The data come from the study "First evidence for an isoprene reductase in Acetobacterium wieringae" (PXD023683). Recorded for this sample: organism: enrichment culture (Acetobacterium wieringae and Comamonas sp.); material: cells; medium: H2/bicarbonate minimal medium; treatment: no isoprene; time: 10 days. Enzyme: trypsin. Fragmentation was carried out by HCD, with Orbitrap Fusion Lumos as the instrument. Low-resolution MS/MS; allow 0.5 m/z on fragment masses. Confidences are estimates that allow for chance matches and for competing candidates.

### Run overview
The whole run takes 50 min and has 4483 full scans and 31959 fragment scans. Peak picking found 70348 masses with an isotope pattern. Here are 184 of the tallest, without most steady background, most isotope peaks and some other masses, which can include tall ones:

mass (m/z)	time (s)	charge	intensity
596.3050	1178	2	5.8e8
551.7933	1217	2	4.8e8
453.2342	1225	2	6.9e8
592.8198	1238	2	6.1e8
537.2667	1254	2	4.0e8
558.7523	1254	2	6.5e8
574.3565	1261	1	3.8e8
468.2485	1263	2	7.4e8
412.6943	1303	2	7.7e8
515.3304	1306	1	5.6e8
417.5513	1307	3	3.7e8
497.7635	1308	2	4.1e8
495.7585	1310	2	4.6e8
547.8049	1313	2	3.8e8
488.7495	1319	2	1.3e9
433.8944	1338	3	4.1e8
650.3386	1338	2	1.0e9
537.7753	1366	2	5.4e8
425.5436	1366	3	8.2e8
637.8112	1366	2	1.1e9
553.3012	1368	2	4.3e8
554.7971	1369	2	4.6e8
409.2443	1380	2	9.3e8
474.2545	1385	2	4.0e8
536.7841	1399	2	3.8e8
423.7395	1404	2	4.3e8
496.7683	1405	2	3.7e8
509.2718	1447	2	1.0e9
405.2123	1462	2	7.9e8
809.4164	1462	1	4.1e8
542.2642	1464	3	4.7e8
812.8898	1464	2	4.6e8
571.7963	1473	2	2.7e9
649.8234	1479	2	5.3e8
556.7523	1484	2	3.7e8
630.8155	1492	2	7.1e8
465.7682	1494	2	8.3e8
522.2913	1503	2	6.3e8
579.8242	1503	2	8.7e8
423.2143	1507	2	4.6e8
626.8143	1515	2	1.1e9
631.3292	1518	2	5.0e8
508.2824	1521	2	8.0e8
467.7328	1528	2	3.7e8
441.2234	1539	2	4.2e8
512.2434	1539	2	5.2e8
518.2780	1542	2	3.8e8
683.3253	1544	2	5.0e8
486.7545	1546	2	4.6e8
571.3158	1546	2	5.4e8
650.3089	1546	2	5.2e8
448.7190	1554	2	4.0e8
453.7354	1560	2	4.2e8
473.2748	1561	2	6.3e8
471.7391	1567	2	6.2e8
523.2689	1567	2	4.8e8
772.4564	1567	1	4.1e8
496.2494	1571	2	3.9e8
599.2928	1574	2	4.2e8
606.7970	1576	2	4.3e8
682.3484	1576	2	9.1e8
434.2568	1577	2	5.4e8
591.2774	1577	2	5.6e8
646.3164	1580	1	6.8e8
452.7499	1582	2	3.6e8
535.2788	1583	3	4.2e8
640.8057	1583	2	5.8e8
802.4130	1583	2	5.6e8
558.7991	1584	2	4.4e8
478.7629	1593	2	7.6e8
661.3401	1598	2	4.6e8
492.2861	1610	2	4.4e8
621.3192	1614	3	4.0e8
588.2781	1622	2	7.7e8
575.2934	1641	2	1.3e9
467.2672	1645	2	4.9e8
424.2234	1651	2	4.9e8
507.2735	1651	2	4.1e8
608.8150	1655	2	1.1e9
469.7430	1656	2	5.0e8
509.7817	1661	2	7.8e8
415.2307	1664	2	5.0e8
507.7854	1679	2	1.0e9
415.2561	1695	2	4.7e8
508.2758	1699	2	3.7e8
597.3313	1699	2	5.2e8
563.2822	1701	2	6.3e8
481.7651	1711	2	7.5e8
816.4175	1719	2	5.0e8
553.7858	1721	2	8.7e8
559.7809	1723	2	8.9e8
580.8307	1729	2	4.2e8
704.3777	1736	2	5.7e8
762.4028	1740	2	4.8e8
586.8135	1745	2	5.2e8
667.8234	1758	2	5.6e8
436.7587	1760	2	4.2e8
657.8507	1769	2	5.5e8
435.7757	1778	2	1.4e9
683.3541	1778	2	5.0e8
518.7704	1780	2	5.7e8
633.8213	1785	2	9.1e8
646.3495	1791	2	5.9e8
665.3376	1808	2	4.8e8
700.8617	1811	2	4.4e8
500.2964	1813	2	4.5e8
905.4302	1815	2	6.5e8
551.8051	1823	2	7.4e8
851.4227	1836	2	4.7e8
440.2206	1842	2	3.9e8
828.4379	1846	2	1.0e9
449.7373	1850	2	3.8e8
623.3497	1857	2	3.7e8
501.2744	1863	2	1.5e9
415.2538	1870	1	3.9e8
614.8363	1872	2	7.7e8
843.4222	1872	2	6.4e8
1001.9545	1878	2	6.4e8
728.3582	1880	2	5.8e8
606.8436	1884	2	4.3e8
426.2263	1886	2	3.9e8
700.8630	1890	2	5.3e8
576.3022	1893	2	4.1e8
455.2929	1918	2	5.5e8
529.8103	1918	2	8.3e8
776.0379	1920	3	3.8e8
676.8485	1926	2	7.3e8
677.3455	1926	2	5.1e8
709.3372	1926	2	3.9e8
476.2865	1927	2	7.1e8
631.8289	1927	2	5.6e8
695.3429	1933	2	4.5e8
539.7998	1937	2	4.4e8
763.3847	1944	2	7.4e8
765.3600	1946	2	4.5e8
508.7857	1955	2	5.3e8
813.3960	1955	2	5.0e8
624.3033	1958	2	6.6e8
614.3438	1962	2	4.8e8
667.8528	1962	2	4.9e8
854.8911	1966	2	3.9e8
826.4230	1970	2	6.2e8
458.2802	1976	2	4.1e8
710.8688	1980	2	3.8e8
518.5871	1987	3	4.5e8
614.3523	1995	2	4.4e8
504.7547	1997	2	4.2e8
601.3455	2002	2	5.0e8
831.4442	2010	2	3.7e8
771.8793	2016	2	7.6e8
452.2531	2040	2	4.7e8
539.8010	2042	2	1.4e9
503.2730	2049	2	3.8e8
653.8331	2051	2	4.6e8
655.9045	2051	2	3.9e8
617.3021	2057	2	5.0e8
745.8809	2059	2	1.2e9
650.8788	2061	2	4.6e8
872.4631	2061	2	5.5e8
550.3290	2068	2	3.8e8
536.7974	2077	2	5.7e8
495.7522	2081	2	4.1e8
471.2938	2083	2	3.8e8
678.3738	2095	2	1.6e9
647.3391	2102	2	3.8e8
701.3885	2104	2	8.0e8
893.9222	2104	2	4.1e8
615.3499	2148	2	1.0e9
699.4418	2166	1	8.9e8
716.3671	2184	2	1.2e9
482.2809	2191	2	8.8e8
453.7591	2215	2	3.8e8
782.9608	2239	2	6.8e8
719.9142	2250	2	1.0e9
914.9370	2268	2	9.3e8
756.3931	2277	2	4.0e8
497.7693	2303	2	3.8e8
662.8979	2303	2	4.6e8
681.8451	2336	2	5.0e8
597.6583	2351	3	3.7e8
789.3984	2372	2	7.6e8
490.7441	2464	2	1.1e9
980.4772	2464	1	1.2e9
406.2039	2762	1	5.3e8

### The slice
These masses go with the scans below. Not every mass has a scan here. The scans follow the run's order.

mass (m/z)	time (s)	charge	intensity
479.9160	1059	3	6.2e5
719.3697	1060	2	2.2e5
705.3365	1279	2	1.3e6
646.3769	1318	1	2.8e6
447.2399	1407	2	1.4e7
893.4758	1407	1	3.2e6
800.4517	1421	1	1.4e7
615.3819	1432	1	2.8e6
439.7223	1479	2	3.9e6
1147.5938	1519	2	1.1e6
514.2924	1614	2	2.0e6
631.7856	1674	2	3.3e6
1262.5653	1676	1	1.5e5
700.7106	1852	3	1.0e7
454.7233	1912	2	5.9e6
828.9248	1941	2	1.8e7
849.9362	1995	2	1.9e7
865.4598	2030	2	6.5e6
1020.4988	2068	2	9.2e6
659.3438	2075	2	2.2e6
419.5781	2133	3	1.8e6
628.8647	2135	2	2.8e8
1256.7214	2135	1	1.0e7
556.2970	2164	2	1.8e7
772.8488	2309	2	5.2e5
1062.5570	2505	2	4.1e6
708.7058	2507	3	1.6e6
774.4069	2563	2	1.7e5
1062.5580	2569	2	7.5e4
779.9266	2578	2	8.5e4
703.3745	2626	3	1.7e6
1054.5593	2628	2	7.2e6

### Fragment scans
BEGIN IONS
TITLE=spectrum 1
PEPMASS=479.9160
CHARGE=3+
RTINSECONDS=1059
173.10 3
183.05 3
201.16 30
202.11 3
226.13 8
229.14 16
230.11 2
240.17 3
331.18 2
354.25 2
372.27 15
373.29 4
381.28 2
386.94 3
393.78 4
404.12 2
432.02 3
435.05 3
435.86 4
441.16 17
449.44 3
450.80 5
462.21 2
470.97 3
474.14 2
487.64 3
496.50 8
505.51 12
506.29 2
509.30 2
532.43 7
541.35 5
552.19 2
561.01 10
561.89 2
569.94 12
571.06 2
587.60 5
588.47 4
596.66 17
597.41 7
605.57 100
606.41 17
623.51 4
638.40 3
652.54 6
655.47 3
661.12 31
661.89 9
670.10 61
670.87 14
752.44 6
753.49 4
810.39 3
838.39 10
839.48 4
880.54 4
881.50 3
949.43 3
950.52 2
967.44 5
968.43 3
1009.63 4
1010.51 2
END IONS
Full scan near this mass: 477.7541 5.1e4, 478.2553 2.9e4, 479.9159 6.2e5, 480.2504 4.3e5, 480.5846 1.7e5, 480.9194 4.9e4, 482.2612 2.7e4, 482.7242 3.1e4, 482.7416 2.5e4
Proposed sequence: VEAEEKENHPKK
Assignment confidence: very strong, 99%
Other possibilities: nothing close
Fragment annotation:
201.16  a2
229.14  b2
372.27  y3
373.29  y3 M+1
441.16  y7(2+) or y11-18(3+)
505.51  y8(2+)
509.30  y4
561.01  y9-18(2+)
569.94  y9(2+)
596.66  y10-18(2+) or y10-17(2+)
605.57  y10(2+)
623.51  y5
661.12  y11-18(2+)
670.10  y11(2+)
752.44  y6
880.54  y7
1009.63  y8
1010.51  y8 M+1

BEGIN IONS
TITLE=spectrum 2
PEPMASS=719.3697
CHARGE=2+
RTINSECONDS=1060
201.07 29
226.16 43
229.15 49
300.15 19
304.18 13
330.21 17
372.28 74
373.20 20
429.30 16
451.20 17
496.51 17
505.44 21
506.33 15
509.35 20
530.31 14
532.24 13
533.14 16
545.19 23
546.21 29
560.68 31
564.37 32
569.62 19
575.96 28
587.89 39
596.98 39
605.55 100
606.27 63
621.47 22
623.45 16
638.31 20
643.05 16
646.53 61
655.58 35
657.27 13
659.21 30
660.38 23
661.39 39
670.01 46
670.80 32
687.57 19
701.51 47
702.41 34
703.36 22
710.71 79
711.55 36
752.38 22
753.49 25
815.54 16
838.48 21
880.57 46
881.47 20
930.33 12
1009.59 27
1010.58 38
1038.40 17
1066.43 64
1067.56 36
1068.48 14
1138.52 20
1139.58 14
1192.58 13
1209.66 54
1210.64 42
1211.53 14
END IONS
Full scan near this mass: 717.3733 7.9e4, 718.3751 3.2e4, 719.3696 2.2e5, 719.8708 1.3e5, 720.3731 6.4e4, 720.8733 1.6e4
The same neutral mass as scan 1, at another charge and at about the same time. The peaks in common include that scan's y4, y5, y6, y7, y8, y8(2+), y10(2+) and y11(2+).
Proposed sequence: VEAEEKENHPKK
Assignment confidence: very strong, 99%
Other possibilities: nothing close
Fragment annotation:
201.07  a2
229.15  b2
300.15  b3
372.28  y3
373.20  y3 M+1
429.30  b4
505.44  y8(2+)
509.35  y4
530.31  a5
605.55  y10(2+)
623.45  y5
646.53  b11(2+)
670.01  y11(2+)
710.71  prec-18(2+)
752.38  y6
815.54  b7
880.57  y7
881.47  y7 M+1
1009.59  y8
1066.43  b9
1067.56  b9 M+1
1138.52  y9
1139.58  y9 M+1
1192.58  y10-17
1209.66  y10
1210.64  y10 M+1

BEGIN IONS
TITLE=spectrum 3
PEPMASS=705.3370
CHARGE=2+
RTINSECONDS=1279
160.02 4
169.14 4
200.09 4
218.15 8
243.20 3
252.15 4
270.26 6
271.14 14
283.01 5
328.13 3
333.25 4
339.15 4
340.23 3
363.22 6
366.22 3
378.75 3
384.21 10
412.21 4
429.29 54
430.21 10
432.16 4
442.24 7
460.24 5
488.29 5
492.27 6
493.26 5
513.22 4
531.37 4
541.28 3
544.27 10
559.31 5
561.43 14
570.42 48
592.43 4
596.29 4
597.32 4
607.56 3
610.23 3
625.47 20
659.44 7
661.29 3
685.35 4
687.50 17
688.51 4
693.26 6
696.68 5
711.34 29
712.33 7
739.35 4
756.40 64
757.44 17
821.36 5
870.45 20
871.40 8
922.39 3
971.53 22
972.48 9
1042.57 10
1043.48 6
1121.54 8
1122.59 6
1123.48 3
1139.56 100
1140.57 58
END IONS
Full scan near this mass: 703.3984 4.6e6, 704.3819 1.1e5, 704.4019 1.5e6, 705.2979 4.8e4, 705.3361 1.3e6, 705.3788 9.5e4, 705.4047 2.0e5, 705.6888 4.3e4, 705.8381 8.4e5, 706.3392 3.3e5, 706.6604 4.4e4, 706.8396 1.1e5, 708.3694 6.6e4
Proposed sequence: AAQPATNPDDPNAK
Assignment confidence: very strong, 99%
Other possibilities: nothing close
Fragment annotation:
200.09  y2-18
218.15  y2
243.20  a3
271.14  b3
378.75  y7(2+)
412.21  y4-17
429.29  y4
430.21  y4 M+1
544.27  y5
561.43  y11-18(2+)
570.42  y11(2+)
625.47  y12-18(2+)
659.44  y6
739.35  y7-17
756.40  y7
757.44  y7 M+1
870.45  y8
871.40  y8 M+1
971.53  y9
972.48  y9 M+1
1042.57  y10
1043.48  y10 M+1
1121.54  y11-18
1139.56  y11
1140.57  y11 M+1

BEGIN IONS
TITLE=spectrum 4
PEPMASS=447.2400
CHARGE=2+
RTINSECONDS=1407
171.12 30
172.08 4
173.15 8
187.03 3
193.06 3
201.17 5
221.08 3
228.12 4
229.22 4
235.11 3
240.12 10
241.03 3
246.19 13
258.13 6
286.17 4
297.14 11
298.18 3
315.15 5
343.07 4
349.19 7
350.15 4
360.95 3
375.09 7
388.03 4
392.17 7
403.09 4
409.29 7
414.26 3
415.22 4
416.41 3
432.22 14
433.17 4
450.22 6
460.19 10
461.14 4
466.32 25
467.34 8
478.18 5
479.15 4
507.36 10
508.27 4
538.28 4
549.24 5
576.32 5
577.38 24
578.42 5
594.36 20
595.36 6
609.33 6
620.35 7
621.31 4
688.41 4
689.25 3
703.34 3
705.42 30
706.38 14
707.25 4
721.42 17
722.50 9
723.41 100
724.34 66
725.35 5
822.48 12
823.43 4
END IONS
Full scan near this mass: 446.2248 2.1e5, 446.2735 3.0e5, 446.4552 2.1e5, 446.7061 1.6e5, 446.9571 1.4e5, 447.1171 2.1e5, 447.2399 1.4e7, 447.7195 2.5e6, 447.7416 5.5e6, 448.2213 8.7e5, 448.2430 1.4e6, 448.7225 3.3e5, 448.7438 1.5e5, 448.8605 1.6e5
Proposed sequence: AVEQGYVK
Assignment confidence: very strong, 99%
Other possibilities: nothing close
Fragment annotation:
171.12  b2
229.22  y2-17
246.19  y2
409.29  y3
466.32  y4
577.38  y5-17
578.42  y5-17 M+1
594.36  y5
595.36  y5 M+1
620.35  a6
705.42  y6-18
723.41  y6
822.48  y7
823.43  y7 M+1

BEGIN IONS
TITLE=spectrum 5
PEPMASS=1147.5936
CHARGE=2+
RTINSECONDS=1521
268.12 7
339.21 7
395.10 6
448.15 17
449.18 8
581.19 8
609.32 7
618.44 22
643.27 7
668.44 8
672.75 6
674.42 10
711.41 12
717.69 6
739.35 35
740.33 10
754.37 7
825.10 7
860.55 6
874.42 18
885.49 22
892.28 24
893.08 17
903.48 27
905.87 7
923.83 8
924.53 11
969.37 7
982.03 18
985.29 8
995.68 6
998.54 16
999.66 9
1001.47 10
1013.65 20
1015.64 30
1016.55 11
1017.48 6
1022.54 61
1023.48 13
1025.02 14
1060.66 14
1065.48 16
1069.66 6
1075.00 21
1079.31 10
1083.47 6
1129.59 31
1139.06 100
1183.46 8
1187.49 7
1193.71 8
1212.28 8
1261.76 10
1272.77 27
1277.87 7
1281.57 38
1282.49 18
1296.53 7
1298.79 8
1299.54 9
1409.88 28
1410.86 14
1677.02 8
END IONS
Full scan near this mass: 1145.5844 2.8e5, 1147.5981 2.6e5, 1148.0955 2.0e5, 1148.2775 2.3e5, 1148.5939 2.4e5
Proposed sequence: RPAGTNAAPADGSDKPAVAVDSVK
Assignment confidence: very strong, 99%
Other possibilities: nothing close
Fragment annotation:
448.15  y4
618.44  y6
668.44  b7
711.41  a8
717.69  y7
739.35  b8
740.33  b8 M+1
874.42  b19(2+)
885.49  y9
995.68  y10-18
1013.65  y10
1022.54  b11
1023.48  b11 M+1
1025.02  b22(2+)
1060.66  y23-18(2+)
1069.66  y23(2+)
1139.06  prec-18(2+)
1272.77  y13
1281.57  b14
1282.49  b14 M+1
1409.88  b15
1410.86  b15 M+1
1677.02  b18

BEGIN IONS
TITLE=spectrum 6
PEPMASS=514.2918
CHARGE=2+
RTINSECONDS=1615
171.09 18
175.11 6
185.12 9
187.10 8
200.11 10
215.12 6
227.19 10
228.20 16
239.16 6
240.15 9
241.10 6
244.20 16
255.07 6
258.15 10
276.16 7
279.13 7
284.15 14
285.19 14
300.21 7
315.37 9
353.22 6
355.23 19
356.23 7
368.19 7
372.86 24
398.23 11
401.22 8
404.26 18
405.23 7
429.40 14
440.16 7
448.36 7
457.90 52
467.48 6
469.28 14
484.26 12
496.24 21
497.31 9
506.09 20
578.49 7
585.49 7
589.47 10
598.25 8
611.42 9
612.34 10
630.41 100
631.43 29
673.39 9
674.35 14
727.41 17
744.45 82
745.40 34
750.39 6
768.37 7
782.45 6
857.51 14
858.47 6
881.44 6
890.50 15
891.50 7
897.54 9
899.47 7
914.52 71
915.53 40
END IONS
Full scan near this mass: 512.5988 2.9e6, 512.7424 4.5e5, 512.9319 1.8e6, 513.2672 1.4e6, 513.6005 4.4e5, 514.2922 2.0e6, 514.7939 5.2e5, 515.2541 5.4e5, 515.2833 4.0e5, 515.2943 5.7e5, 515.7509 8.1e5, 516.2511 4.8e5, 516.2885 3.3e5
Proposed sequence: IGINPEKEK
Assignment confidence: very strong, 99%
Other possibilities: nothing close
Fragment annotation:
171.09  b2
258.15  y2-18 or y4-18(2+)
276.16  y2
284.15  b3
372.86  y6(2+)
398.23  b4
404.26  y3
405.23  y3 M+1
429.40  y7(2+)
457.90  y8(2+)
612.34  y5-18
630.41  y5
631.43  y5 M+1
727.41  y6-17
744.45  y6
745.40  y6 M+1
857.51  y7
858.47  y7 M+1
881.44  b8
914.52  y8
915.53  y8 M+1

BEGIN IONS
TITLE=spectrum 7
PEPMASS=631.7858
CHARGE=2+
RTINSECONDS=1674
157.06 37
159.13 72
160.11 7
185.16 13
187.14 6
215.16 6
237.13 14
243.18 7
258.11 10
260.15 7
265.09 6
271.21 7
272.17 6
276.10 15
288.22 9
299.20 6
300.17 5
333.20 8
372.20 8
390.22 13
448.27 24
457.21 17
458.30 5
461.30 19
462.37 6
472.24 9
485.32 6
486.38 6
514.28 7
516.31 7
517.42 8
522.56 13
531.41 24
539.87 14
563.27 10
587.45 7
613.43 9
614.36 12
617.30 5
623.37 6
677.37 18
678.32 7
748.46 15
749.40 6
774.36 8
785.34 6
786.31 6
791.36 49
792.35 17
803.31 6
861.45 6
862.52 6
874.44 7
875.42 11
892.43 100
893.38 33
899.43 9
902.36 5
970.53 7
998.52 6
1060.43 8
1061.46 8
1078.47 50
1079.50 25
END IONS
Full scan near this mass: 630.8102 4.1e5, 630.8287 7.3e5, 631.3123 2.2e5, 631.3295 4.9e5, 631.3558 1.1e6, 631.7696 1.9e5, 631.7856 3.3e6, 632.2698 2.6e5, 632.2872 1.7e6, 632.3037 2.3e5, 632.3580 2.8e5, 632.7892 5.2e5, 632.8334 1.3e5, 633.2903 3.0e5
Proposed sequence: ALWTNNDGDEK
Assignment confidence: very strong, 99%
Other possibilities: nothing close
Fragment annotation:
157.06  a2
159.13  imm. W
185.16  b2
258.11  y2-18
276.10  y2
448.27  y4
472.24  b4
539.87  y9(2+)
563.27  y5
677.37  y6
678.32  y6 M+1
774.36  y7-17
791.36  y7
792.35  y7 M+1
874.44  y8-18
875.42  y8-17
892.43  y8
893.38  y8 M+1
970.53  b9-17
1060.43  y9-18
1061.46  y9-17
1078.47  y9
1079.50  y9 M+1

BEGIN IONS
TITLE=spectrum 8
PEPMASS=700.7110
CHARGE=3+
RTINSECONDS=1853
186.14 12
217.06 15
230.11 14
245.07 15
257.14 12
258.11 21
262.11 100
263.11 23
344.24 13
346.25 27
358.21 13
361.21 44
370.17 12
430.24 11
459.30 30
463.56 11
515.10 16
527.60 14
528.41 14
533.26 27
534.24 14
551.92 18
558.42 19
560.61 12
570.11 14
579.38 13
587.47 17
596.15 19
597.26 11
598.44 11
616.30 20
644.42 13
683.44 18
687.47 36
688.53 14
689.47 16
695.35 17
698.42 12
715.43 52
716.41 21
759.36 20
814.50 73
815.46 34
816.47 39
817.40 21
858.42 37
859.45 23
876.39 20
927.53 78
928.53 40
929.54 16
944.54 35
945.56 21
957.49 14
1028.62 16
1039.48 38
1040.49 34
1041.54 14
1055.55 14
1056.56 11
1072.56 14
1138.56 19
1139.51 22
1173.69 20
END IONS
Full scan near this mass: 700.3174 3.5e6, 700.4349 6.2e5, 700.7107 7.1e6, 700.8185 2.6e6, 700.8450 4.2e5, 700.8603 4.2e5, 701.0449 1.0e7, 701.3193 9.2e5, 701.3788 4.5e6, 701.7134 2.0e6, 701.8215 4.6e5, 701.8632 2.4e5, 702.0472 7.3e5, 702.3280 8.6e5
Proposed sequence: KTEQEVVLTQQEEVLAQK
Assignment confidence: very strong, 99%
Other possibilities: nothing close
Fragment annotation:
344.24  y6(2+)
346.25  y3
358.21  b6(2+)
459.30  y4
515.10  b9(2+)
558.42  y5
587.47  y10(2+)
616.30  b5
687.47  y6
688.53  y6 M+1
698.42  b6-17 or b12-18(2+)
715.43  b6
716.41  b6 M+1
814.50  b7
815.46  b7 M+1
816.47  y7
817.40  y7 M+1
927.53  b8
928.53  b8 M+1
944.54  y8
945.56  y8 M+1
1028.62  b9
1055.55  y9-17
1056.56  y9-17 M+1
1072.56  y9
1173.69  y10

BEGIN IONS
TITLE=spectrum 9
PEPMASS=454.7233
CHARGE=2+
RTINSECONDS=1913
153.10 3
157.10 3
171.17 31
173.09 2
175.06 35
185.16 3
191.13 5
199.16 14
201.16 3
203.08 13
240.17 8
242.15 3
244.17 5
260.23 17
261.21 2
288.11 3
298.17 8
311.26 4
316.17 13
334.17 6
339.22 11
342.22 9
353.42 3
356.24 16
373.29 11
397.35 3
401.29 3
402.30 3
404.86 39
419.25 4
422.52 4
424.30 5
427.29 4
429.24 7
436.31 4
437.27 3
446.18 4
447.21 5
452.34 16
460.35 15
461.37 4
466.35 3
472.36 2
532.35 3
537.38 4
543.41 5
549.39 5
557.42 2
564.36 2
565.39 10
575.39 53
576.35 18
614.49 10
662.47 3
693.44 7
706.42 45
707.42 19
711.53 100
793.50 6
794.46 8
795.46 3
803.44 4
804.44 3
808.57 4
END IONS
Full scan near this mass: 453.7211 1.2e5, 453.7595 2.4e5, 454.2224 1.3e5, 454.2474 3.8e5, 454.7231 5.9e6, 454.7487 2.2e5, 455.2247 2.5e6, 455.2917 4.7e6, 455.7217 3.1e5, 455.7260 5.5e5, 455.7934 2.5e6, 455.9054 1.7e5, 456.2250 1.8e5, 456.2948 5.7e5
Proposed sequence: DSMDSLLK
Assignment confidence: strong, 95%
Other possibilities: nothing close
Fragment annotation:
175.06  a2
185.16  b2-18
203.08  b2
260.23  y2
316.17  b3-18
334.17  b3
356.24  y3-17
373.29  y3
460.35  y4
461.37  y4 M+1
557.42  y5-18
575.39  y5
576.35  y5 M+1
706.42  y6
707.42  y6 M+1
793.50  y7

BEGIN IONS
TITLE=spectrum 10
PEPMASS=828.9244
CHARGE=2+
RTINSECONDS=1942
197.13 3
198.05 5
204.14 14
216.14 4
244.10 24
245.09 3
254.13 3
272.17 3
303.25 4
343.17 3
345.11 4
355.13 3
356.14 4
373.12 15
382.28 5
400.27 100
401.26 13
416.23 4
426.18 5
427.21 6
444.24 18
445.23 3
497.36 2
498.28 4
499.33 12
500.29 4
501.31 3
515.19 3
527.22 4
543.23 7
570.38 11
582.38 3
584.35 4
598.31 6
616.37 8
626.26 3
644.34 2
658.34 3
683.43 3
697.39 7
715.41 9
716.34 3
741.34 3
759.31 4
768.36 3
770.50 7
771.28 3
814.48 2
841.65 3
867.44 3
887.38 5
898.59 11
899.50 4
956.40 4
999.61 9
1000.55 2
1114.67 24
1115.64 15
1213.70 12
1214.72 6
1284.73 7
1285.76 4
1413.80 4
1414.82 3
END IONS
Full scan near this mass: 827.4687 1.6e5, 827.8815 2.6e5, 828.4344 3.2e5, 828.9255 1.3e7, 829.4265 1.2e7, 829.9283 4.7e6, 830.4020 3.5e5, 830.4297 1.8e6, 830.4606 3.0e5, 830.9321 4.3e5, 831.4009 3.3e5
Proposed sequence: N(+0.98)QEAVDTGASIAVPVGK
Assignment confidence: strong, 90%
Other possibilities: NQ(+0.98)EAVDTGASIAVPVGK [very weak, 10%]
Localization is not certain.
Fragment annotation (best match):
204.14  y2
216.14  a2
244.10  b2
303.25  y3
345.11  a3
355.13  b3-18
356.14  b3-17
373.12  b3
382.28  y4-18
400.27  y4
401.26  y4 M+1
416.23  a4
426.18  b4-18
427.21  b4-17
444.24  b4
445.23  b4 M+1
499.33  y5
515.19  a5
543.23  b5
570.38  y6
658.34  b6
683.43  y7
741.34  b7-18
759.31  b7
770.50  y8
841.65  y9
887.38  b9
898.59  y10
899.50  y10 M+1
956.40  b10-18
999.61  y11
1000.55  y11 M+1
1114.67  y12
1115.64  y12 M+1
1213.70  y13
1214.72  y13 M+1
1284.73  y14
1285.76  y14 M+1
1413.80  y15
1414.82  y15 M+1

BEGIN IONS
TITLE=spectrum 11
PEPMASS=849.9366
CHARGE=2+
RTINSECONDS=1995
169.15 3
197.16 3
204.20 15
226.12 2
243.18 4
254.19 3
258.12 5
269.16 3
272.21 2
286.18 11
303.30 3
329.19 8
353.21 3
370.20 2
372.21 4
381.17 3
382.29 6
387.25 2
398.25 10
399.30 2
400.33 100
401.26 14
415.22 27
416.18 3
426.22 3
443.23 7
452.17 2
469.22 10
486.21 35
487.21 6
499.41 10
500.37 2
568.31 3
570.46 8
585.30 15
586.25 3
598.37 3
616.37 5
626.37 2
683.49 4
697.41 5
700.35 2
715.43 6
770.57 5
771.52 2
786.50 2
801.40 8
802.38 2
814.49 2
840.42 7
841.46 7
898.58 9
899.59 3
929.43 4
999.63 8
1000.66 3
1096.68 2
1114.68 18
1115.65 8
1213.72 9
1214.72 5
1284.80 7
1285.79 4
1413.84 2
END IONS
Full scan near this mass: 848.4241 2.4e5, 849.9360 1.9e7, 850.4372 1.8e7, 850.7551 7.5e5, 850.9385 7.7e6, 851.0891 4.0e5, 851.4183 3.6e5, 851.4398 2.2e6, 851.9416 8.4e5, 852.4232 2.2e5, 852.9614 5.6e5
Compared with scan 10, this peptide measures about 42.02 Da heavier. Recurring here: that scan's y7, y8, y10, y11, y12, y13, y14 and y15. Moved by the same mass: scan 10's b2 to 286.18, b3 to 415.22, b4 to 486.21, b5 to 585.30, b6 to 700.35.
Proposed sequence: (+43.01)-NQEAVDTGASIAVPVGK
Assignment confidence: strong, 85%
Other possibilities: nothing close
Fragment annotation:
204.20  y2
258.12  a2
269.16  b2-17
286.18  b2
303.30  y3
382.29  y4-18
387.25  a3
398.25  b3-17
399.30  b3-17 M+1
400.33  y4
401.26  y4 M+1
415.22  b3
416.18  b3 M+1
469.22  b4-17
486.21  b4
487.21  b4 M+1
499.41  y5
500.37  y5 M+1
568.31  b5-17
570.46  y6
585.30  b5
586.25  b5 M+1
683.49  y7
700.35  b6
770.57  y8
801.40  b7
802.38  b7 M+1
840.42  b8-18
898.58  y10
899.59  y10 M+1
929.43  b9
999.63  y11
1000.66  y11 M+1
1096.68  y12-18
1114.68  y12
1115.65  y12 M+1
1213.72  y13
1214.72  y13 M+1
1284.80  y14
1285.79  y14 M+1
1413.84  y15

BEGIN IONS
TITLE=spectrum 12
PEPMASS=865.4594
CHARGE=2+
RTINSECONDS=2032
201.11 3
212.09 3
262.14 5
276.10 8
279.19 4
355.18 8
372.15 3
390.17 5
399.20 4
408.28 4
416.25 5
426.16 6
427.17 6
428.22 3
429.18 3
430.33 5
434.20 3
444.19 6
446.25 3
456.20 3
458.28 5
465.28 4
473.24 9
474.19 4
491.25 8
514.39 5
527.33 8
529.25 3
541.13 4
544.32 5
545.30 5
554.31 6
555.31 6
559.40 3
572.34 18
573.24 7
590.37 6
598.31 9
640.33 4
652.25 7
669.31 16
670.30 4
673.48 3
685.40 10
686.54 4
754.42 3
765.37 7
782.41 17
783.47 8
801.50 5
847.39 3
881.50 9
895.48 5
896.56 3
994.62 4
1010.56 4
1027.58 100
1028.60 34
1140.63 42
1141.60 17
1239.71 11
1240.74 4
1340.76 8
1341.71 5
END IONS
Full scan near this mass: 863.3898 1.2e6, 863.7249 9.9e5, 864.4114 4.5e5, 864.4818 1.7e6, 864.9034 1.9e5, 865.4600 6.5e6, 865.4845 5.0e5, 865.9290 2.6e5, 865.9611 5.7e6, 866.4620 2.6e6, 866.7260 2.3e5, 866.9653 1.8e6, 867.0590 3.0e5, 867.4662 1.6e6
Proposed sequence: GGFQTVIPEQNEAIVK
Assignment confidence: very strong, 99%
Other possibilities: nothing close
Fragment annotation:
262.14  b3
372.15  b4-18
390.17  b4
430.33  y4
473.24  b5-18
491.25  b5
514.39  y9(2+)
559.40  y5
572.34  b6-18
590.37  b6
673.48  y6
685.40  b7-18
686.54  b7-18 M+1
782.41  b8-18
801.50  y7
1010.56  y9-17
1027.58  y9
1028.60  y9 M+1
1140.63  y10
1141.60  y10 M+1
1239.71  y11
1240.74  y11 M+1
1340.76  y12
1341.71  y12 M+1

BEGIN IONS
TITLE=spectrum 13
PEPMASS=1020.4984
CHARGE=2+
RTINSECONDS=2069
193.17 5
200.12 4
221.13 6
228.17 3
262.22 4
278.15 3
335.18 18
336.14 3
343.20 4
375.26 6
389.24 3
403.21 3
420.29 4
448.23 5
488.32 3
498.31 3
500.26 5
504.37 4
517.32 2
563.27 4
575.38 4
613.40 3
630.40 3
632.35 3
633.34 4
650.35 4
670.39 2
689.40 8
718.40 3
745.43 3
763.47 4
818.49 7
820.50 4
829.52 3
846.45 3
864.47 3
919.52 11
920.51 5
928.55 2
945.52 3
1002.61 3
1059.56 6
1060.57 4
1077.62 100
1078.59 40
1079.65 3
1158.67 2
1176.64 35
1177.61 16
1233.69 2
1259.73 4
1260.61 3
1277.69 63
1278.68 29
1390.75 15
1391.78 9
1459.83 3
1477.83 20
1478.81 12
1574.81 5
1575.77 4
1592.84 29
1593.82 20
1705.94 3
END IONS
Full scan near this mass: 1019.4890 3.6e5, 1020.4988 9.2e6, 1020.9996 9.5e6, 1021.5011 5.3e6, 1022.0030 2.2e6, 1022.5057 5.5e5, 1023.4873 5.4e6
Proposed sequence: GYNIDSLTVGTTENAELSR
Assignment confidence: very strong, 99%
Other possibilities: nothing close
Fragment annotation:
193.17  a2
221.13  b2
262.22  y2
335.18  b3
375.26  y3
420.29  a4
448.23  b4
504.37  y4
563.27  b5
575.38  y5
630.40  y12-18(2+)
632.35  b6-18
633.34  b6-17
650.35  b6
689.40  y6
745.43  b7-18
763.47  b7
818.49  y7
846.45  b8-18
864.47  b8
919.52  y8
920.51  y8 M+1
945.52  b9-18
1059.56  y10-18
1077.62  y10
1078.59  y10 M+1
1158.67  y11-18
1176.64  y11
1177.61  y11 M+1
1259.73  y12-18
1277.69  y12
1278.68  y12 M+1
1390.75  y13
1391.78  y13 M+1
1459.83  y14-18
1477.83  y14
1478.81  y14 M+1
1574.81  y15-18
1592.84  y15
1593.82  y15 M+1
1705.94  y16

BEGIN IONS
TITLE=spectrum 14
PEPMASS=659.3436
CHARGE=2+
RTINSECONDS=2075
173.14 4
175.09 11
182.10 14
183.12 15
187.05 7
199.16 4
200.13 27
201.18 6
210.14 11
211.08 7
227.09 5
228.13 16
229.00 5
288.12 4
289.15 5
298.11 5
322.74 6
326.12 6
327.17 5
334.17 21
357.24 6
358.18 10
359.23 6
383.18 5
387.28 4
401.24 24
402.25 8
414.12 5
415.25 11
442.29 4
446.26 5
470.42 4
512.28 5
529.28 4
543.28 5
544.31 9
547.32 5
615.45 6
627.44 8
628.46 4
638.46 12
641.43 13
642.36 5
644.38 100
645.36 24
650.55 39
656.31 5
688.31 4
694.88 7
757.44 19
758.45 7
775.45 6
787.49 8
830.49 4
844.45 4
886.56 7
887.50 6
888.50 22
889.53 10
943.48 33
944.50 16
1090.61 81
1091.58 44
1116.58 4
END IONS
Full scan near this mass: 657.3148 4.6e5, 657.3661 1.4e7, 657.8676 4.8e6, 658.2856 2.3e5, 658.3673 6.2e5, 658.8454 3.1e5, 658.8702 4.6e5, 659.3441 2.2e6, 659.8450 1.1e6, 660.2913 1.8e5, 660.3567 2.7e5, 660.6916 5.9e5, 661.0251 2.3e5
Proposed sequence: QVFGEIPGVTDR
Assignment confidence: very strong, 99%
Other possibilities: nothing close
Fragment annotation:
175.09  y1
200.13  a2
210.14  b2-18
228.13  b2
322.74  y6(2+)
357.24  b3-18
358.18  b3-17
414.12  b4-18
415.25  b4-17
529.28  y5-18
543.28  b5-18
544.31  b5-17
547.32  y5
644.38  y6
645.36  y6 M+1
650.55  prec-18(2+)
656.31  b6-18
757.44  y7
758.45  y7 M+1
886.56  y8
943.48  y9
944.50  y9 M+1
1090.61  y10
1091.58  y10 M+1

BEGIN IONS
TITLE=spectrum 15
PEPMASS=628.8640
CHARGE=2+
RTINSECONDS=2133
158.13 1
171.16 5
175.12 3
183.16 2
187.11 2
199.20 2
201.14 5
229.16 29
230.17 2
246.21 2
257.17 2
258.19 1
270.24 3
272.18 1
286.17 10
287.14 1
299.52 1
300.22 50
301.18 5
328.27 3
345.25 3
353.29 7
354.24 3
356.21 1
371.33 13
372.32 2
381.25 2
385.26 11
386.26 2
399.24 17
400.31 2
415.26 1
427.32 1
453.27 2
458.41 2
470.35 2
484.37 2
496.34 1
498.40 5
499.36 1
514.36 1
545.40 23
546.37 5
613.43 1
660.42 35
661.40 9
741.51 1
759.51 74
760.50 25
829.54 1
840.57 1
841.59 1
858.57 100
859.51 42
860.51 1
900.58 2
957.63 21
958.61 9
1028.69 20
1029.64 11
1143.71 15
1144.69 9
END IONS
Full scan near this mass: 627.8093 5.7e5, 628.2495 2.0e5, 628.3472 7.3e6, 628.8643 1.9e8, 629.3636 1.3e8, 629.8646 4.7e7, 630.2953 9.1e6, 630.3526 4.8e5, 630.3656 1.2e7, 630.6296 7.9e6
Proposed sequence: IDAVVVDSIVAR
Assignment confidence: very strong, 99%
Other possibilities: nothing close
Fragment annotation:
175.12  y1
201.14  a2
229.16  b2
246.21  y2
300.22  b3
328.27  y3-17
345.25  y3
371.33  a4
399.24  b4
400.31  b4 M+1
458.41  y4
470.35  a5
498.40  b5
499.36  b5 M+1
545.40  y5
546.37  y5 M+1
660.42  y6
661.40  y6 M+1
759.51  y7
760.50  y7 M+1
858.57  y8
859.51  y8 M+1
957.63  y9
958.61  y9 M+1
1028.69  y10
1029.64  y10 M+1
1143.71  y11
1144.69  y11 M+1

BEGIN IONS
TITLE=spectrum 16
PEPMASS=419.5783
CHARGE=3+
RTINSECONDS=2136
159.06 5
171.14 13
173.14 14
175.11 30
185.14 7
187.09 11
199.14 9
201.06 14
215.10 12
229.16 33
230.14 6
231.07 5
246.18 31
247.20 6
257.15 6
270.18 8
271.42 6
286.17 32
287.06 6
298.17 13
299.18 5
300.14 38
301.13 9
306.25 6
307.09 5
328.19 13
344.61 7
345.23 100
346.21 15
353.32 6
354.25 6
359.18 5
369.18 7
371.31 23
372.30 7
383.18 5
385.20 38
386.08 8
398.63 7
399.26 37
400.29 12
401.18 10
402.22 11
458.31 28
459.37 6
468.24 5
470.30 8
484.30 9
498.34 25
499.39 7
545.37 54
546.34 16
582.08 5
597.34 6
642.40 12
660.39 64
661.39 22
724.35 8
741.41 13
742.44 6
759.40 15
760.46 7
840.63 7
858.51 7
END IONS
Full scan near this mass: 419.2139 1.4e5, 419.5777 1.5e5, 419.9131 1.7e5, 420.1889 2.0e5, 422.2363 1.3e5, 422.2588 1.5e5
The same neutral mass as scan 15, at another charge and at about the same time. The peaks in common include that scan's y1, y2, y3, y4, y5, y6, y7 and y8.
Proposed sequence: IDAVVVDSIVAR
Assignment confidence: very strong, 99%
Other possibilities: nothing close
Fragment annotation:
173.14  y3(2+)
175.11  y1
201.06  a2
229.16  b2
246.18  y2
300.14  b3
328.19  y3-17
345.23  y3
371.31  y7-18(2+) or a4
399.26  b4
458.31  y4
459.37  y4 M+1
498.34  b5
499.39  b5 M+1
545.37  y5
546.34  y5 M+1
597.34  b6
642.40  y6-18
660.39  y6
661.39  y6 M+1
741.41  y7-18
759.40  y7
760.46  y7 M+1
858.51  y8

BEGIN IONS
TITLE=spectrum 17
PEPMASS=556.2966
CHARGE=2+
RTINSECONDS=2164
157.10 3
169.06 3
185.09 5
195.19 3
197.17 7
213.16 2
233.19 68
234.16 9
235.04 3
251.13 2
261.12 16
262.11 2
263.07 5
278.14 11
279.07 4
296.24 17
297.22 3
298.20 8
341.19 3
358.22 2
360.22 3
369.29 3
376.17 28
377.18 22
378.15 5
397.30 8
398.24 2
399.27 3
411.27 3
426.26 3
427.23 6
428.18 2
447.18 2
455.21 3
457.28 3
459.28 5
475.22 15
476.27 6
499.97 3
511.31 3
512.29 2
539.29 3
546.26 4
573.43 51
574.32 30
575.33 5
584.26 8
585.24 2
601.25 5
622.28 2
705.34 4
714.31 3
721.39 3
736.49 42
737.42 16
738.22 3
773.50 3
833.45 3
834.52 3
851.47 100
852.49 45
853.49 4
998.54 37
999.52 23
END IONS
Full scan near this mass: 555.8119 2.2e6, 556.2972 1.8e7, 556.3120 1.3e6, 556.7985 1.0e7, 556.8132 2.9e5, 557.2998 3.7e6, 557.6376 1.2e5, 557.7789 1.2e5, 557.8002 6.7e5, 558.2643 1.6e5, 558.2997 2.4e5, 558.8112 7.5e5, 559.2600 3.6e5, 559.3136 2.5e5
Proposed sequence: LFDYPVVMK
Assignment confidence: very strong, 99%
Other possibilities: nothing close
Fragment annotation:
233.19  a2
261.12  b2
278.14  y2
358.22  b3-18
360.22  y3-17
376.17  b3
377.18  y3
378.15  y3 M+1
426.26  y7(2+)
459.28  y4-17
539.29  b4
573.43  y5
736.49  y6
737.42  y6 M+1
833.45  y7-18
834.52  b7
851.47  y7
852.49  y7 M+1
998.54  y8
999.52  y8 M+1

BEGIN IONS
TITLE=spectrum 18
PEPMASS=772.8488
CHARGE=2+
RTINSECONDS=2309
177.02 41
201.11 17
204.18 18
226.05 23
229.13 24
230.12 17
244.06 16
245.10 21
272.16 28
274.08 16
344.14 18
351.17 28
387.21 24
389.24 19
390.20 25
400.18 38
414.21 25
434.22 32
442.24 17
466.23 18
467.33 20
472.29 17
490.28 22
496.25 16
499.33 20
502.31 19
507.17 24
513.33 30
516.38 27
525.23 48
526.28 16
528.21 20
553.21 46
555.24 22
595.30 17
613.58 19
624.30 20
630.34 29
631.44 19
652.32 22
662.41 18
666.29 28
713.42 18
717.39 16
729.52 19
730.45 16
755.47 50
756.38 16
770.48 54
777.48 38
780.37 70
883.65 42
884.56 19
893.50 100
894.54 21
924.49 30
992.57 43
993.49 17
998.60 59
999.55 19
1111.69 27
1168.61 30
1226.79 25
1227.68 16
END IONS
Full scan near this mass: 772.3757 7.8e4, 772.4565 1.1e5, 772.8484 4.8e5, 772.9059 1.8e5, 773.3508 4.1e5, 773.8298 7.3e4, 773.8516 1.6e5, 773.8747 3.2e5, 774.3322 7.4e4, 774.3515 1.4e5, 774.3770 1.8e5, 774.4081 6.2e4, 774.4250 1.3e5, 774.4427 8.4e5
Proposed sequence: (-17.03)-QDYYVINAEDFGK
Assignment confidence: very strong, 99%
Other possibilities: nothing close
Fragment annotation:
204.18  y2
351.17  y3
390.20  b3
466.23  y4
525.23  a4
553.21  b4
595.30  y5
624.30  a5
652.32  b5
666.29  y6
717.39  y12(2+)
780.37  y7
893.50  y8
894.54  y8 M+1
992.57  y9
993.49  y9 M+1

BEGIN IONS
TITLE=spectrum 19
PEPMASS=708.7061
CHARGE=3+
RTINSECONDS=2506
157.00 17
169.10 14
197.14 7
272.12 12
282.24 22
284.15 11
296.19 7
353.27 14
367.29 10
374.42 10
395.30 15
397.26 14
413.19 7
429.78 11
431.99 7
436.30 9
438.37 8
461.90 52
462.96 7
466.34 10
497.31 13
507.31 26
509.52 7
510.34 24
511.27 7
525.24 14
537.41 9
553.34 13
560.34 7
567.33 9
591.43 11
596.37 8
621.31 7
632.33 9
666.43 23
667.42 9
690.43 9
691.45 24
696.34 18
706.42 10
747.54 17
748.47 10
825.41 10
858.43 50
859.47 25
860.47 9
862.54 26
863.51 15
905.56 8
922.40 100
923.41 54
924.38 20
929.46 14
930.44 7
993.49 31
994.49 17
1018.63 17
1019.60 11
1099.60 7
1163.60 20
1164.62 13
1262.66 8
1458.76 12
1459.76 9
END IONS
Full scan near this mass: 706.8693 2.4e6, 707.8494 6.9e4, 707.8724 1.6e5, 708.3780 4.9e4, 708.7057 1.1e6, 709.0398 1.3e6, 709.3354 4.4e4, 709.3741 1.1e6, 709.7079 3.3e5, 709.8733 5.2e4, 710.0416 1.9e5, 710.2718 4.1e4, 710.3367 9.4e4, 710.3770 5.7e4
Proposed sequence: GVDPALLPVVGIAPEWM(+15.99)SEK
Assignment confidence: very strong, 99%
Other possibilities: nothing close
Fragment annotation:
157.00  b2
272.12  b3
413.19  y6(2+)
431.99  b9(2+)
461.90  y7(2+)
497.31  y8(2+)
510.34  y4
511.27  y4 M+1
553.34  b6
666.43  b7
667.42  b7 M+1
696.34  y5
825.41  y6
862.54  b9
863.51  b9 M+1
922.40  y7
923.41  y7 M+1
993.49  y8
994.49  y8 M+1
1018.63  b11
1019.60  b11 M+1
1163.60  y10
1164.62  y10 M+1
1262.66  y11
1458.76  y13
1459.76  y13 M+1

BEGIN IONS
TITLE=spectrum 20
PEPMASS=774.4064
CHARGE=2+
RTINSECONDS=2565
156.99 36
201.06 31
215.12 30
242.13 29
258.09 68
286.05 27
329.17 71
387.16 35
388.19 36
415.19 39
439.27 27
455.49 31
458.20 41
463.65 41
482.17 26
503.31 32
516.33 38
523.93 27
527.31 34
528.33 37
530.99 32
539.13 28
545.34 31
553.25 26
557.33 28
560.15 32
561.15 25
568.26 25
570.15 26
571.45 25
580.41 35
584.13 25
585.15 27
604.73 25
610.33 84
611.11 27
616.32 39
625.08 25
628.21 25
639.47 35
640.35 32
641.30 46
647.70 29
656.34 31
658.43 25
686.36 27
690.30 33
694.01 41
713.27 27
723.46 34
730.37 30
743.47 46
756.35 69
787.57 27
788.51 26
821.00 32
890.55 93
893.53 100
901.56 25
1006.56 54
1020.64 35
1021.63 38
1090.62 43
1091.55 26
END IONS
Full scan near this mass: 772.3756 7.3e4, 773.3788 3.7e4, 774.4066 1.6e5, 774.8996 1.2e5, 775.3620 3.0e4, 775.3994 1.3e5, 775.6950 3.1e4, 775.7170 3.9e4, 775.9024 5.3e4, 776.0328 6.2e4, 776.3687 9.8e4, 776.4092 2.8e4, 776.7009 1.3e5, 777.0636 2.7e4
Proposed sequence: (+43.01)-DVAESIFNIQLQK
Assignment confidence: weak, 55%
Other possibilities: nothing close
Fragment annotation:
258.09  b2
329.17  b3
388.19  y3
458.20  b4
516.33  y4
545.34  b5
610.33  y10(2+)
658.43  b6
686.36  y12-18(2+)
743.47  y6
890.55  y7
1090.62  y9
1091.55  y9 M+1

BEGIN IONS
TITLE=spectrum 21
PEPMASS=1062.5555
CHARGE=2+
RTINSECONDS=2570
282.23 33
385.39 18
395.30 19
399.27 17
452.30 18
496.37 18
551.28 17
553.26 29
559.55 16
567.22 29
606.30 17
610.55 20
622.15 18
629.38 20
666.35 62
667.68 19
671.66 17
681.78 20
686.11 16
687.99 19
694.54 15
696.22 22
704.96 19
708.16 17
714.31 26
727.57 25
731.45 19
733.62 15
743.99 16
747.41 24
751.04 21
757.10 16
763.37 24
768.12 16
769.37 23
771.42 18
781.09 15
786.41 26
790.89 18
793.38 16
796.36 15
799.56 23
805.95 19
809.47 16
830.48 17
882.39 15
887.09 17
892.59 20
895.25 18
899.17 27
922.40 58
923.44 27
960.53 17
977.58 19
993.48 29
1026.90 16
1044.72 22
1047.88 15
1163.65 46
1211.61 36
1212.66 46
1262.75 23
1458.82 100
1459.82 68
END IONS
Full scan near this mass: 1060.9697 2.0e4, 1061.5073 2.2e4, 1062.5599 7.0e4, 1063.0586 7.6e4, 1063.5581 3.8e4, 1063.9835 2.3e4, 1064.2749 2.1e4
The same neutral mass as scan 19, in a different charge state. Recurring here: that scan's b6, b7, y5, y7, y8, y10, y11 and y13.
Proposed sequence: GVDPALLPVVGIAPEWM(+15.99)SEK
Assignment confidence: strong, 90%
Other possibilities: nothing close
Fragment annotation:
553.26  b6
666.35  b7
696.22  y5
763.37  b8
786.41  y14(2+)
922.40  y7
923.44  y7 M+1
993.48  y8
1163.65  y10
1262.75  y11
1458.82  y13
1459.82  y13 M+1

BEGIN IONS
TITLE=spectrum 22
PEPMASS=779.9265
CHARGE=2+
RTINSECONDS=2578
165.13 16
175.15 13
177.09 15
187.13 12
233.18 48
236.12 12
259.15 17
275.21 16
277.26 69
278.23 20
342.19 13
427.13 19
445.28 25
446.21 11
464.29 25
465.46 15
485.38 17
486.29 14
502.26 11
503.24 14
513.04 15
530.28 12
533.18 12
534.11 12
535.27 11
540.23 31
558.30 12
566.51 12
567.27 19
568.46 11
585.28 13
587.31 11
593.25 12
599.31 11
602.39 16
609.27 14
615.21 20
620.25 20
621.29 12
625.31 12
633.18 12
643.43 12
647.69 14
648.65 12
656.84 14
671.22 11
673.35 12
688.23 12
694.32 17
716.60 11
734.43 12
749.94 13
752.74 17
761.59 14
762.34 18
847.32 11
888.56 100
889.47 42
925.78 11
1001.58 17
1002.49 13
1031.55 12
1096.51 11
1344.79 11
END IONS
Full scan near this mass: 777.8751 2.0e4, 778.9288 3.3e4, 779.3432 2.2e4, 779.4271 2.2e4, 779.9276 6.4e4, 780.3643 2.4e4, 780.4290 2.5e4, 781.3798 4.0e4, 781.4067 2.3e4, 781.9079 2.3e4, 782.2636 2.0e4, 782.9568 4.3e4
Proposed sequence: TLDDLLPEAFAVVR
Assignment confidence: moderate, 75%
Other possibilities: nothing close
Fragment annotation:
175.15  y1
187.13  a2
445.28  b4
530.28  a5
540.23  b5-18
558.30  b5
643.43  a6
671.22  b6
888.56  y8
889.47  y8 M+1
1001.58  y9
1002.49  y9 M+1
1344.79  y12

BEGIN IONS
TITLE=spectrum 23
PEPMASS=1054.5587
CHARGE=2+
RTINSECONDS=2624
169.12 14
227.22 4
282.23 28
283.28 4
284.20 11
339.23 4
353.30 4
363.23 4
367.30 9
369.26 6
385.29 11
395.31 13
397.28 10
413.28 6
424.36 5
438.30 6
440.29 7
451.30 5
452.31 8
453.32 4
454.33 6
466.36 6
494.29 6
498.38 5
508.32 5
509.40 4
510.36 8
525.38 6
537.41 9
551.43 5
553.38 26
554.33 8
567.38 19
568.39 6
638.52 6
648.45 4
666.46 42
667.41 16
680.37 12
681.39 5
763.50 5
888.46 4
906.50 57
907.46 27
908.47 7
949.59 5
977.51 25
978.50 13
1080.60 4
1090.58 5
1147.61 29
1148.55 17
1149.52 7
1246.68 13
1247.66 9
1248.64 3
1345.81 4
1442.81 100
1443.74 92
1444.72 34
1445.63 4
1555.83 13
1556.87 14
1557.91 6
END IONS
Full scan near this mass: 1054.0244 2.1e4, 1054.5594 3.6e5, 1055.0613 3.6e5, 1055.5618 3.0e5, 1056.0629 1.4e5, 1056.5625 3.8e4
Compared with scan 21, the neutral mass is about 15.99 Da lighter. Recurring here: scan 21's b6, b7 and b8. Shifted by that mass: scan 21's y5 to 680.37, y7 to 906.50, y8 to 977.51, y10 to 1147.61, y11 to 1246.68.
Proposed sequence: GVDPALLPVVGIAPEWMSEK
Assignment confidence: very strong, 99%
Other possibilities: nothing close
Fragment annotation:
363.23  y3
369.26  b4
440.29  b5
494.29  y4
525.38  a6
553.38  b6
554.33  b6 M+1
638.52  a7
648.45  b7-18
666.46  b7
667.41  b7 M+1
680.37  y5
681.39  y5 M+1
763.50  b8
888.46  y7-18
906.50  y7
907.46  y7 M+1
977.51  y8
978.50  y8 M+1
1090.58  y9
1147.61  y10
1148.55  y10 M+1
1246.68  y11
1247.66  y11 M+1
1345.81  y12
1442.81  y13
1443.74  y13 M+1
1555.83  y14
1556.87  y14 M+1

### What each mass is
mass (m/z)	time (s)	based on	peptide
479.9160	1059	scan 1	VEAEEKENHPKK
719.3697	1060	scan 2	VEAEEKENHPKK
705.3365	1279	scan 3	AAQPATNPDDPNAK
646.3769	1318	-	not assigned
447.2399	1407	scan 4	AVEQGYVK
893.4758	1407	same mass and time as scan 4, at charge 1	AVEQGYVK
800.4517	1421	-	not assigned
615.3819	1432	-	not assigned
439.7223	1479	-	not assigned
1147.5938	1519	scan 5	RPAGTNAAPADGSDKPAVAVDSVK
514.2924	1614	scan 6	IGINPEKEK
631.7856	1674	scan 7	ALWTNNDGDEK
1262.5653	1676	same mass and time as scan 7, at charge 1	ALWTNNDGDEK
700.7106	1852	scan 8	KTEQEVVLTQQEEVLAQK
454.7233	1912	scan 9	DSMDSLLK
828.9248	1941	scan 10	N(+0.98)QEAVDTGASIAVPVGK (site uncertain)
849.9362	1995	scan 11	(+43.01)-NQEAVDTGASIAVPVGK
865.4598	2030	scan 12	GGFQTVIPEQNEAIVK
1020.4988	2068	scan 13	GYNIDSLTVGTTENAELSR
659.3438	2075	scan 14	QVFGEIPGVTDR
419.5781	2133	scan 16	IDAVVVDSIVAR
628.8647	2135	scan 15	IDAVVVDSIVAR
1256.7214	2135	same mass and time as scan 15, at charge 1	IDAVVVDSIVAR
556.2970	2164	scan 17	LFDYPVVMK
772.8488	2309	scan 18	(-17.03)-QDYYVINAEDFGK
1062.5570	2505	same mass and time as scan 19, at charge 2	GVDPALLPVVGIAPEWM(+15.99)SEK
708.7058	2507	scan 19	GVDPALLPVVGIAPEWM(+15.99)SEK
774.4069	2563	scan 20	(+43.01)-DVAESIFNIQLQK (uncertain)
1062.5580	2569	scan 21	GVDPALLPVVGIAPEWM(+15.99)SEK
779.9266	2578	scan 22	TLDDLLPEAFAVVR (uncertain)
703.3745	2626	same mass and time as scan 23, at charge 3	GVDPALLPVVGIAPEWMSEK
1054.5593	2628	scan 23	GVDPALLPVVGIAPEWMSEK